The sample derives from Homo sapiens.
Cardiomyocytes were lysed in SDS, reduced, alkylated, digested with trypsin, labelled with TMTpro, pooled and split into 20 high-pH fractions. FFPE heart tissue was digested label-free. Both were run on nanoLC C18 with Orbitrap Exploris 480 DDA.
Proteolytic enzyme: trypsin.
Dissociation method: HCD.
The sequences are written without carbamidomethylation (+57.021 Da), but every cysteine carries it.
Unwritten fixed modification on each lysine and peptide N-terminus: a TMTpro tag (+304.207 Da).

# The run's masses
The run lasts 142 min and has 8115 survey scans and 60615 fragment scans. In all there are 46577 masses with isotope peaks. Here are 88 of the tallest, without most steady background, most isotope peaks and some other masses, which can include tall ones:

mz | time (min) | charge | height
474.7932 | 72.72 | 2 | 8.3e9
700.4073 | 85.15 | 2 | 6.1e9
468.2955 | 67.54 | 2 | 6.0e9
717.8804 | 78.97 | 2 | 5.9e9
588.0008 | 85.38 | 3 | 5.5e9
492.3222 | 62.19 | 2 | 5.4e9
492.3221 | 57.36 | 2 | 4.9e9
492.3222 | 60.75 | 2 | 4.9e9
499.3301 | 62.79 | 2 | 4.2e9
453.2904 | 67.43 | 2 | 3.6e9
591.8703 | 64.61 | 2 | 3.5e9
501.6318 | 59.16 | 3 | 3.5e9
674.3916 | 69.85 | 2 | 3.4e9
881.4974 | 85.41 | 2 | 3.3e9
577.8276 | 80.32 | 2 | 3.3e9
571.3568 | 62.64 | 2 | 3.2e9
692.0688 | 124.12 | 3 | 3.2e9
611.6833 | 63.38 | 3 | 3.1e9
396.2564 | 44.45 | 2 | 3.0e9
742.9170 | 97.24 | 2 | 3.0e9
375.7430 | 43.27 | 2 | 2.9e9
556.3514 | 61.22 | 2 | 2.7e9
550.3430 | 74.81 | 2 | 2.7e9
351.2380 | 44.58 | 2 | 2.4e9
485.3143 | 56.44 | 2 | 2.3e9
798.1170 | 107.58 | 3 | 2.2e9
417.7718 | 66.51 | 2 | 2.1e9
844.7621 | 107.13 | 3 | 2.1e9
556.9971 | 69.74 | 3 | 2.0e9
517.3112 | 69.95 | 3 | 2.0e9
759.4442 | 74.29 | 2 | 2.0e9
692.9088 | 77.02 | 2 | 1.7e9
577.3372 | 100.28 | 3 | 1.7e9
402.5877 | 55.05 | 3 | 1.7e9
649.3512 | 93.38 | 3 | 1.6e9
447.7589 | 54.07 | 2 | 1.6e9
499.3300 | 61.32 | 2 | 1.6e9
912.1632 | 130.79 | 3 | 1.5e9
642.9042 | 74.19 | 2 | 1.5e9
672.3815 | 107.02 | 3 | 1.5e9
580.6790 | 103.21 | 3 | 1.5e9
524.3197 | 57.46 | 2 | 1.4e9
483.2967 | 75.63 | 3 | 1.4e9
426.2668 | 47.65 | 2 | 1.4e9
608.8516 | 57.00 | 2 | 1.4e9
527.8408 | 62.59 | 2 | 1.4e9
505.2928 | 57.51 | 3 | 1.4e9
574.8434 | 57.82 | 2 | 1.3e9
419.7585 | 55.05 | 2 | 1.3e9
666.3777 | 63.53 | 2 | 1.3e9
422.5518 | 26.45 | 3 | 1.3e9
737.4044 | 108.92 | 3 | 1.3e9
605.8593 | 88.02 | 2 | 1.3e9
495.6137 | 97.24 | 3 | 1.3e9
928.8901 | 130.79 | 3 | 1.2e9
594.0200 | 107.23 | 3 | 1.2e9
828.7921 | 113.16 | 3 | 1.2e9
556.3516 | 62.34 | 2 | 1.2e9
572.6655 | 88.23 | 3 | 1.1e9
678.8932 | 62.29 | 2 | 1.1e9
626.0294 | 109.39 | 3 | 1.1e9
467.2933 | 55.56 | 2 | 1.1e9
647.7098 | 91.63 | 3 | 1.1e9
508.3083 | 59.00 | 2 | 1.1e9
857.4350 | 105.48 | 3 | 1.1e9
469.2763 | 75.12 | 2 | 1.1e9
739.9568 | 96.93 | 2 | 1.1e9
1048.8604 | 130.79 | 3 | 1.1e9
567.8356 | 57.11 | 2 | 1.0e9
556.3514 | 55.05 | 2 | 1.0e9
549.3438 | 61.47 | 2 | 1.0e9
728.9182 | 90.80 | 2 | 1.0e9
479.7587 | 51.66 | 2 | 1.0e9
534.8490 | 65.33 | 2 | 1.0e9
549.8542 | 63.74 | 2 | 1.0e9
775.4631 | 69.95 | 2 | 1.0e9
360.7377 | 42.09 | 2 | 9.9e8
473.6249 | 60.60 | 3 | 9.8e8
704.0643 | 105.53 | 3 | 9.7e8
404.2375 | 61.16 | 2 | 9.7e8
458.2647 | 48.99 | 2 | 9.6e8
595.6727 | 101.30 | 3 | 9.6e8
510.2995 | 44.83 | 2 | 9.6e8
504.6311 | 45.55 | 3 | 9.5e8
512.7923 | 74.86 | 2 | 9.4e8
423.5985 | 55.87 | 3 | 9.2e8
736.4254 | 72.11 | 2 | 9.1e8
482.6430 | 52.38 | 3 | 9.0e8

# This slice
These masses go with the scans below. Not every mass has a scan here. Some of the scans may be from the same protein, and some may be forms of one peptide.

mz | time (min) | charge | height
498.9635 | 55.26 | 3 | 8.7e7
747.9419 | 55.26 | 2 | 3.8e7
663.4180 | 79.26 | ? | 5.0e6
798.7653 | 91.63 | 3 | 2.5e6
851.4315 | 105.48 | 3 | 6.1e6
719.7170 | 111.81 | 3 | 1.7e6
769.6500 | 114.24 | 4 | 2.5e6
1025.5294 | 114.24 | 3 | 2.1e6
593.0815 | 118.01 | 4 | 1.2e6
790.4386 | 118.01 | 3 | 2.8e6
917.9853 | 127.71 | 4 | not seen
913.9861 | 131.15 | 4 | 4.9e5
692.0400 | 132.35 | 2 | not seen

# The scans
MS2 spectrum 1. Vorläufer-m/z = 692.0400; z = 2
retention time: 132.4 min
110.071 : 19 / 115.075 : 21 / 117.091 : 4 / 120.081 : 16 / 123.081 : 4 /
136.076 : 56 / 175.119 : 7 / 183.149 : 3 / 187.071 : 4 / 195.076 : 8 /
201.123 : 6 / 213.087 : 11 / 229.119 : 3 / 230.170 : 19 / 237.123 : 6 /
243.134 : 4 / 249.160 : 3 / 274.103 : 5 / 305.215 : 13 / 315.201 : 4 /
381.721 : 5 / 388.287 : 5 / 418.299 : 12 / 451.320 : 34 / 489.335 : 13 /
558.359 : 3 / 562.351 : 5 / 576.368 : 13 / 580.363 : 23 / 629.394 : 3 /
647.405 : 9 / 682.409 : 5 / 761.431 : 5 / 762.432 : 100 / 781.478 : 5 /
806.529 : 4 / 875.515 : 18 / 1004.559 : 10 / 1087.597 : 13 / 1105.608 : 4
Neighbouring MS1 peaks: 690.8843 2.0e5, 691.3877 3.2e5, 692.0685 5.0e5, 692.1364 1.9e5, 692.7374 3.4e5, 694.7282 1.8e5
Interpreted peaks: nothing assigned
ID: no confident match
A peptide near this m/z would explain some peaks: LASADIETYLLEK, 3+, precursor 692.07. Ions: 451.320 = y1, 489.335 = b2, 576.368 = b3, 580.363 = y2, 647.405 = b4, 762.432 = b5, 806.529 = y4, 875.515 = b6, 1004.559 = b7, 1105.608 = b8

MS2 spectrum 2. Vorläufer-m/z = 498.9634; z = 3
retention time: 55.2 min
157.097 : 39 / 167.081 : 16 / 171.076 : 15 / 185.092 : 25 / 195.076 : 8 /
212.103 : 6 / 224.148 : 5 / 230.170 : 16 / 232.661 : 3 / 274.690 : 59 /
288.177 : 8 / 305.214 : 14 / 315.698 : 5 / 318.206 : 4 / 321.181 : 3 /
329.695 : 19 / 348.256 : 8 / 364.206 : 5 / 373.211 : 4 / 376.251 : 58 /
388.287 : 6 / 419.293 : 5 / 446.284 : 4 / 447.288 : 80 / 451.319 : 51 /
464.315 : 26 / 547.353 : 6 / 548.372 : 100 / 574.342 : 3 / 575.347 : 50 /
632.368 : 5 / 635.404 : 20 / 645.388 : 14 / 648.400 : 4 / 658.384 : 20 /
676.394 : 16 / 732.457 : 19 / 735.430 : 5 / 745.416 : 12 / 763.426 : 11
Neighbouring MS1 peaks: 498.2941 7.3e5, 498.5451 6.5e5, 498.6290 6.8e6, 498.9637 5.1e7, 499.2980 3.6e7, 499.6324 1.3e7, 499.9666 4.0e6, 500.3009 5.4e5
Interpreted peaks: 451.319 = y1 +K, 548.372 = y2 +P, 274.690 = y2++, 635.404 = y3 +S, 318.206 = y3++, 732.457 = y4 +P, 376.251 = b1 +A, 447.288 = b2 +A, 575.347 = b3 +Q, 676.394 = b4 +T, 763.426 = b5 +S, 658.384 = b4-H2O, 745.416 = b5-H2O, 348.256 = a1, 419.293 = a2, 547.353 = a3, 648.400 = a4, 735.430 = a5, 157.097 = int SP-CO, 167.081 = int SP-H2O, 185.092 = int SP, 305.214 = cleaved tag
ID: AAQTSPSPK
Posterior probability: 99%
Lower-ranked matches: none
Source protein: ATP synthase F(1) complex subunit beta, mitochondrial (ATP5F1B, P06576)

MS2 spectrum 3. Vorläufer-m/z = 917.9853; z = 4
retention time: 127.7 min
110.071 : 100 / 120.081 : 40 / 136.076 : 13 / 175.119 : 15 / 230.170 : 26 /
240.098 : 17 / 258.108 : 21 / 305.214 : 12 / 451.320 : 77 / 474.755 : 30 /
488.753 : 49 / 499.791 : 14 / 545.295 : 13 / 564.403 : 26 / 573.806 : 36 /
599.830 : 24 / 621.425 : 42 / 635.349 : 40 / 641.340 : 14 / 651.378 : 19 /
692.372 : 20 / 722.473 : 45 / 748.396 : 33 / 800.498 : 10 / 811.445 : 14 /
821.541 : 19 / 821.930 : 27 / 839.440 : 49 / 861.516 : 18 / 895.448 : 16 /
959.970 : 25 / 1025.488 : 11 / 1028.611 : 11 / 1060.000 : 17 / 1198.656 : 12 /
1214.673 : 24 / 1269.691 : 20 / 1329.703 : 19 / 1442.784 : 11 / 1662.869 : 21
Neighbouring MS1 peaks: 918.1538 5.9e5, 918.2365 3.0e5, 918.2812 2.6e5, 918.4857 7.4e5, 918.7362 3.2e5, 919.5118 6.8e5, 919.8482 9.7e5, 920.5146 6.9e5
Interpreted peaks: 451.320 = y1 +K, 564.403 = y2 +I, 621.425 = y3 +G, 722.473 = y4 +T, 821.541 = y5 +V, 651.378 = b3 +QFA, 861.516 = b5 +PI, 499.791 = b6++ +H, 1198.656 = b8 +AE, 599.830 = b8++, 1269.691 = b9 +A, 635.349 = b9++, 748.396 = b11++ +PE, 821.930 = b12++ +F, 895.448 = b13++ +M(ox), 959.970 = b14++ +E, 1025.488 = b15++ +M, 1060.000 = b16-H2O++, 240.098 = int EQ-H2O, 258.108 = int EQ, 110.071 = imm(H), 120.081 = imm(F), 305.214 = cleaved tag
ID: QFAPIHAEAPEFM(ox)EMSVEQEILVTGIK
Posterior probability: 98%
Lower-ranked matches: none
Source protein: ATP synthase F(1) complex subunit beta, mitochondrial (ATP5F1B, P06576)
Probably co-isolated: AVCGFHLGYLDGEVELVSGVVAR, 3+, precursor 917.82. Ions: 175.119 = y1, 692.372 = b4, 800.498 = y8, 839.440 = b5, 1028.611 = y10, 1214.673 = y12, 1329.703 = y13, 1442.784 = y14, 1662.869 = y16

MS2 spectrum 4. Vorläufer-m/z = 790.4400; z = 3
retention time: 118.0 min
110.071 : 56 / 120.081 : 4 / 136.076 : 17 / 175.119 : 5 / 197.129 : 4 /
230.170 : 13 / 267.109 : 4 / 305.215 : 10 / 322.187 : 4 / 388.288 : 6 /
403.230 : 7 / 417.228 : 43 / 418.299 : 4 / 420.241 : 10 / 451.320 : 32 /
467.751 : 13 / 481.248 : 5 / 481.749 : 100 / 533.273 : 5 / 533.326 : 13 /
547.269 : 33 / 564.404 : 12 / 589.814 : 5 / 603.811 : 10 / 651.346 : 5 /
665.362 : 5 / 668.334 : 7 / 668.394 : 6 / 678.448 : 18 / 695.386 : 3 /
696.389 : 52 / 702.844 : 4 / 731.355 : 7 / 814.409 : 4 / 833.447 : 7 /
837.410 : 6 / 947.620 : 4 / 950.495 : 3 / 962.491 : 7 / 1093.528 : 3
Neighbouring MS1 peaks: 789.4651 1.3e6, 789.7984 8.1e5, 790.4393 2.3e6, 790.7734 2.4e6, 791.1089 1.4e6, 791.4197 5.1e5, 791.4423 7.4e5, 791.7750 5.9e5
Interpreted peaks: 451.320 = y1 +K, 564.404 = y2 +L, 678.448 = y3 +N, 947.620 = y6 +GVI, 420.241 = b1 +D, 533.326 = b2 +L, 696.389 = b3 +Y, 833.447 = b4 +H, 417.228 = b4++, 962.491 = b5 +E, 481.749 = b5++, 1093.528 = b6 +M, 547.269 = b6++, 603.811 = b7++ +I, 668.334 = b8++ +E, 702.844 = b9-H2O++, 731.355 = b10-H2O++, 668.394 = a3, 267.109 = int HE, 110.071 = imm(H), 136.076 = imm(Y), 305.215 = cleaved tag
ID: DLYHEMIESGVINLK
Posterior probability: 99%
Lower-ranked matches: none
Source protein: ATP synthase F(1) complex subunit beta, mitochondrial (ATP5F1B, P06576)

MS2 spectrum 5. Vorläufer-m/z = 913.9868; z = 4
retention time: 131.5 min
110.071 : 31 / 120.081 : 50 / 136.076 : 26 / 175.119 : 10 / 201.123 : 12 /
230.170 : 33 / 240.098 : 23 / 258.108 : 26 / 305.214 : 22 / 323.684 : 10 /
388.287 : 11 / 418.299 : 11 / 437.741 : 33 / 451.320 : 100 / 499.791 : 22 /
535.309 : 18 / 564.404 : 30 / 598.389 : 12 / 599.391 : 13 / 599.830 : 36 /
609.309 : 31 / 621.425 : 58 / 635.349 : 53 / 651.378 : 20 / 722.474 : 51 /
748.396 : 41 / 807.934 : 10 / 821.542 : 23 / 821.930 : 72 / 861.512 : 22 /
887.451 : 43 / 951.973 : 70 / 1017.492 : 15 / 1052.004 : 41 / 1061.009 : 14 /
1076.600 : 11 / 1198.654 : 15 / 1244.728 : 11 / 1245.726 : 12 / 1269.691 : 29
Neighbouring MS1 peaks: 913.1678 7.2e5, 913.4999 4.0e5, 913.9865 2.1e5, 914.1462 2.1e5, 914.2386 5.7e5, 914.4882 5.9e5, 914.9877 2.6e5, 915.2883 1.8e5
Compared with scan 3, the neutral mass is about 15.99 Da lighter. The peaks in common include scan 3's b9++, b11++, b12++, y1, y2, y3, y4 and y5. Moved by the same mass, divided by the ion's charge: scan 3's b13++ to 887.451, b14++ to 951.973, b15++ to 1017.492.
Interpreted peaks: 451.320 = y1 +K, 564.404 = y2 +I, 621.425 = y3 +G, 722.474 = y4 +T, 821.542 = y5 +V, 651.378 = b3 +QFA, 861.512 = b5 +PI, 499.791 = b6++ +H, 535.309 = b7++ +A, 1198.654 = b8 +E, 599.830 = b8++, 1269.691 = b9 +A, 635.349 = b9++, 748.396 = b11++ +PE, 821.930 = b12++ +F, 887.451 = b13++ +M, 951.973 = b14++ +E, 1017.492 = b15++ +M, 1061.009 = b16++ +S, 1052.004 = b16-H2O++, 201.123 = int VT, 240.098 = int EQ-H2O, 258.108 = int EQ, 110.071 = imm(H), 120.081 = imm(F), 305.214 = cleaved tag
ID: QFAPIHAEAPEFMEMSVEQEILVTGIK
Posterior probability: 99%
Lower-ranked matches: none
Source protein: ATP synthase F(1) complex subunit beta, mitochondrial (ATP5F1B, P06576)

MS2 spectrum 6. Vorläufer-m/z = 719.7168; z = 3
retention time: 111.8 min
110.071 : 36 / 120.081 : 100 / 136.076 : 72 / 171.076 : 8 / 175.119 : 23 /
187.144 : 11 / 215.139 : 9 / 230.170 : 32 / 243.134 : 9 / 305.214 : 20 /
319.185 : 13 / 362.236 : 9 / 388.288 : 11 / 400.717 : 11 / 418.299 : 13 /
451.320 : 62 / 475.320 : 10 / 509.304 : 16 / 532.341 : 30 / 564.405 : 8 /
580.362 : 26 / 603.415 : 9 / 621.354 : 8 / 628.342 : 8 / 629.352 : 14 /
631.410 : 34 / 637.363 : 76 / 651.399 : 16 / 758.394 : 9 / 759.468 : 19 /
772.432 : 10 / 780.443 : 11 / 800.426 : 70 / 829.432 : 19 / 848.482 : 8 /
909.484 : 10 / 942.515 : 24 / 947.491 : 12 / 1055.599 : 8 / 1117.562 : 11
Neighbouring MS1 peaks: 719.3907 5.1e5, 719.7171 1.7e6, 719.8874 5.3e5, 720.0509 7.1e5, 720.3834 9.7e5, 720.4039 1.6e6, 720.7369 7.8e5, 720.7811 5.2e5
Interpreted peaks: 451.320 = y1 +K, 580.362 = y2 +E, 651.399 = y3 +A, 780.443 = y4 +E, 909.484 = y5 +E, 362.236 = b1 +G, 509.304 = b2 +F, 637.363 = b3 +Q, 800.426 = b4 +Y, 947.491 = b5 +F, 1117.562 = b7-H2O, 772.432 = a4, 187.144 = int TL-CO, 215.139 = int TL, 243.134 = int LE, 120.081 = imm(F), 136.076 = imm(Y), 305.214 = cleaved tag
ID: GFQYFSTLEEAEK
Posterior probability: 99%
Lower-ranked matches: none
Source protein: Sodium-independent sulfate anion transporter (SLC26A11, Q86WA9)
Probably co-isolated: IGGVQQDTILAEGLHFR, 3+, precursor 720.07. Ions: 175.119 = y1, 475.320 = b2, 532.341 = b3, 629.352 = y5, 631.410 = b4, 758.394 = y6, 759.468 = b5, 829.432 = y7, 942.515 = y8, 1055.599 = y9

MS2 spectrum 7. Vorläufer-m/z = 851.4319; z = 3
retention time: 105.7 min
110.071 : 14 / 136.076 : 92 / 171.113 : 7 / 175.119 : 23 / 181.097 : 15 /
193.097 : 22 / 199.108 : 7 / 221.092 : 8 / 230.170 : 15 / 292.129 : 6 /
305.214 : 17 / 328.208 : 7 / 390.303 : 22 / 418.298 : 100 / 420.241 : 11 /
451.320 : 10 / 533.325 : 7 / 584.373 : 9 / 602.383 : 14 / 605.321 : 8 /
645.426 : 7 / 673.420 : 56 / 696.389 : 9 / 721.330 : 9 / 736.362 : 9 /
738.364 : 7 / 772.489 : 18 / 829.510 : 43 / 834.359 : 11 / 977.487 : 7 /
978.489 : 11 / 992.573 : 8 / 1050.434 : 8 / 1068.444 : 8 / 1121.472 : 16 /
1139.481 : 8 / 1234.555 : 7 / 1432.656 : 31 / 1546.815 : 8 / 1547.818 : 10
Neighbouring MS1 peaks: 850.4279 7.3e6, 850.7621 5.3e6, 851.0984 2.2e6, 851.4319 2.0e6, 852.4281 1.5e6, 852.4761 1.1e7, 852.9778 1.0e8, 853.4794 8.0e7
Interpreted peaks: nothing assigned
ID: none found

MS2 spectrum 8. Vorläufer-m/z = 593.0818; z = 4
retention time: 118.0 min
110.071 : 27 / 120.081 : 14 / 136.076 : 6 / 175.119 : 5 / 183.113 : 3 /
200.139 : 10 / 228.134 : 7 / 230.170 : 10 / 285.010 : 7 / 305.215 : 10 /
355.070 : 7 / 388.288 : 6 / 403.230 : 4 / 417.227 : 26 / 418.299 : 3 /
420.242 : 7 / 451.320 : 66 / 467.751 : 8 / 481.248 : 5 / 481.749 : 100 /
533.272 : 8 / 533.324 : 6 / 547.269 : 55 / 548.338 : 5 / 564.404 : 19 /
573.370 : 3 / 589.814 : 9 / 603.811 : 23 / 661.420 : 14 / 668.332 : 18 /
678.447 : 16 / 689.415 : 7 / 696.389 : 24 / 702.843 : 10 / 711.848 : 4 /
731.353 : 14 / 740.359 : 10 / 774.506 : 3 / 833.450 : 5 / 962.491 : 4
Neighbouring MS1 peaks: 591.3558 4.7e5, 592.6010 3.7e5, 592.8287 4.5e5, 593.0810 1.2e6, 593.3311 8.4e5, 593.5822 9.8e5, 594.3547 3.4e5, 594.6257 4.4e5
Same neutral mass as scan 4, in a different charge state and at about the same time. The peaks in common include scan 4's b5, b5++, b6++, b7++, b8++, y1, y2 and y3.
Interpreted peaks: 451.320 = y1 +K, 564.404 = y2 +L, 678.447 = y3 +N, 420.242 = b1 +D, 533.324 = b2 +L, 696.389 = b3 +Y, 833.450 = b4 +H, 417.227 = b4++, 962.491 = b5 +E, 481.749 = b5++, 547.269 = b6++ +M, 603.811 = b7++ +I, 668.332 = b8++ +E, 711.848 = b9++ +S, 740.359 = b10++ +G, 661.420 = y3-NH3, 774.506 = y4-NH3, 702.843 = b9-H2O++, 731.353 = b10-H2O++, 200.139 = int IN-CO, 228.134 = int IN, 110.071 = imm(H), 136.076 = imm(Y), 305.215 = cleaved tag
ID: DLYHEMIESGVINLK
Posterior probability: 99%
Lower-ranked matches: none
Source protein: ATP synthase F(1) complex subunit beta, mitochondrial (ATP5F1B, P06576)

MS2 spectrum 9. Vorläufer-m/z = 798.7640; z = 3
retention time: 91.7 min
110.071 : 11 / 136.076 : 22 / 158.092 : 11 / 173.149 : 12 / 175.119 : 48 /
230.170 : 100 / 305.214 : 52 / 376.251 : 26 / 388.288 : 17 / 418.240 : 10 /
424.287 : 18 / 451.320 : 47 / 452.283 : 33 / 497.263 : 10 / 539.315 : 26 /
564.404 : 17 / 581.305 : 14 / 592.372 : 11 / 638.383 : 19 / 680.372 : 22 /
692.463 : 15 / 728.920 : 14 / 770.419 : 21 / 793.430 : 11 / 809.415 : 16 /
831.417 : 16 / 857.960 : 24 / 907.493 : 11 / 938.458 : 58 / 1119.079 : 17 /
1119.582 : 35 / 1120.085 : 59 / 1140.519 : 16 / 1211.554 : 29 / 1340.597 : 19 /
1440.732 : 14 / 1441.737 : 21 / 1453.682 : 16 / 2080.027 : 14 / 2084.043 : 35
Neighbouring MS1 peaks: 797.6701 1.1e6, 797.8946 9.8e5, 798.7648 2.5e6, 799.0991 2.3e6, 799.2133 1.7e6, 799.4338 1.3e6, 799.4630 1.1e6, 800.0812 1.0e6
Interpreted peaks: 175.119 = y1 +R, 418.240 = y4 +TAA, 581.305 = y5 +Y, 680.372 = y6 +V, 809.415 = y7 +E, 938.458 = y8 +E, 1140.519 = y10 +SD, 1211.554 = y11 +A, 1340.597 = y12 +E, 1453.682 = y13 +L, 452.283 = b1 +F, 592.372 = b5++, 728.920 = b8++ +ASD, 857.960 = b10++ +EE, 907.493 = b11++ +V, 158.092 = y1-NH3, 424.287 = a1, 136.076 = imm(Y), 305.214 = cleaved tag
ID: FGKLEASDEEVYTAAR
Posterior probability: 99%
Lower-ranked matches: none
Source protein: Mitochondrial potassium channel ATP-binding subunit (ABCB8, Q9NUT2)

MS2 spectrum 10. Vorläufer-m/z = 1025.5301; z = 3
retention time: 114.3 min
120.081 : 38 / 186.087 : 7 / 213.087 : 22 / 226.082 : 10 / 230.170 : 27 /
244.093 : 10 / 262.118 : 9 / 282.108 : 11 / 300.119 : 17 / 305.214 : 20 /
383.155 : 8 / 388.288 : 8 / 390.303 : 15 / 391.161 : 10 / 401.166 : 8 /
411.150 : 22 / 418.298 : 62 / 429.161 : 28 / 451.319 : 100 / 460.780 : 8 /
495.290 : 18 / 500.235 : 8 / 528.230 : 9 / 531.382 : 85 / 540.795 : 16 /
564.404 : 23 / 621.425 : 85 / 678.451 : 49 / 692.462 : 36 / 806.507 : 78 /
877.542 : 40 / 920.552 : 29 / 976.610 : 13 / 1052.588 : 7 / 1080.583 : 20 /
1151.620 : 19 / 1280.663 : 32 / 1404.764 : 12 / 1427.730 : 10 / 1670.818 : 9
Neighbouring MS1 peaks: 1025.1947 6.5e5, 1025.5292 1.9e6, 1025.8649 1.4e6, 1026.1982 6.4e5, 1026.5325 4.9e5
Interpreted peaks: 451.319 = y1 +K, 564.404 = y2 +I, 621.425 = y3 +G, 692.462 = y4 +A, 877.542 = y6 +AN, 976.610 = y7 +V, 1404.764 = y11, 418.298 = b1 +L, 531.382 = b2 +I, 678.451 = b3 +F, 806.507 = b4 +Q, 920.552 = b5 +N, 1080.583 = b6 +C, 1151.620 = b7 +A, 1280.663 = b8 +E, 1427.730 = b9 +F, 1670.818 = b11 +NE, 390.303 = a1, 1052.588 = a6, 186.087 = int AN, 213.087 = int PD, 226.082 = int NE-H2O, 244.093 = int NE, 262.118 = int FN, 282.108 = int PDS-H2O, 300.119 = int PDS, 391.161 = int EFN, 429.161 = int EPDS, 528.230 = int PDSEV, 120.081 = imm(F), 305.214 = cleaved tag
ID: LIFQNCAEFNEPDSEVANAGIK
Posterior probability: 99%
Lower-ranked matches: none
Source protein: Transcription intermediary factor 1-alpha (TRIM24, O15164)

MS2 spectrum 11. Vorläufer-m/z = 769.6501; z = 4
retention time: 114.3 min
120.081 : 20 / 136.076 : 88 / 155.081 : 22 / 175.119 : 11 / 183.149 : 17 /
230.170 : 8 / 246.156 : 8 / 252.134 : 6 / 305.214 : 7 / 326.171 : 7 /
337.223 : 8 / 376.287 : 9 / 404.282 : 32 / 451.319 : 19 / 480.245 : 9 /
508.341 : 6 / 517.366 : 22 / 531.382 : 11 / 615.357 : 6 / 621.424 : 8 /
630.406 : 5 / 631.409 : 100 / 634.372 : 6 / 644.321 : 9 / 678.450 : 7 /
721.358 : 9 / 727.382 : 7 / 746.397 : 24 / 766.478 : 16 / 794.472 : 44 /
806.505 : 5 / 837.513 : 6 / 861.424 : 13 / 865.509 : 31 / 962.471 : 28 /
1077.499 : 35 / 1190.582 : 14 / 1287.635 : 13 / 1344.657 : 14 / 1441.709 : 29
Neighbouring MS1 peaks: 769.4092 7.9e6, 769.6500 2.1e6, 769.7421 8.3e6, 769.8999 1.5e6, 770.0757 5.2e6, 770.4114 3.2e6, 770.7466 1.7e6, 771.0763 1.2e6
Interpreted peaks: 451.319 = y1 +K, 621.424 = y3 +GI, 531.382 = b2 +LI, 678.450 = b3 +F, 806.505 = b4 +Q, 120.081 = imm(F), 305.214 = cleaved tag
ID: LIFQNCAEFNEPDSEVANAGIK with an M+1 precursor
Posterior probability: 85%
Lower-ranked matches: something else [15%]
Source protein: Transcription intermediary factor 1-alpha (TRIM24, O15164)

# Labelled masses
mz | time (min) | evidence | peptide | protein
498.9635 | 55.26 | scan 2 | AAQTSPSPK | ATP5F1B
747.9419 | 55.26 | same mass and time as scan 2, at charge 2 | AAQTSPSPK | ATP5F1B
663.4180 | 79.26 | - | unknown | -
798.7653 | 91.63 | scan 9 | FGKLEASDEEVYTAAR | ABCB8
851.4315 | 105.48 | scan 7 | unknown | -
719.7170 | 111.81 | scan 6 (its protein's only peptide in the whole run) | GFQYFSTLEEAEK | SLC26A11 (rests on one peptide)
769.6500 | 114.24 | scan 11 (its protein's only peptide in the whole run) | LIFQNCAEFNEPDSEVANAGIK with an M+1 precursor | TRIM24 (rests on one peptide)
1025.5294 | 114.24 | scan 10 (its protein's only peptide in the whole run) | LIFQNCAEFNEPDSEVANAGIK | TRIM24 (rests on one peptide)
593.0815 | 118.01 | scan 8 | DLYHEMIESGVINLK | ATP5F1B
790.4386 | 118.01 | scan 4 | DLYHEMIESGVINLK | ATP5F1B
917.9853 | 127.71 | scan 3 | QFAPIHAEAPEFM(ox)EMSVEQEILVTGIK | ATP5F1B
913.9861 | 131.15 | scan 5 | QFAPIHAEAPEFMEMSVEQEILVTGIK | ATP5F1B
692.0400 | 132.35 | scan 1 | unknown | -

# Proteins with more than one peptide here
- Scans 2, 3, 4, 5 and 8: 3 peptides of ATP synthase F(1) complex subunit beta, mitochondrial (ATP5F1B, P06576). These scans cover residues 47-55, 162-188 and 245-259 of its 529 residues.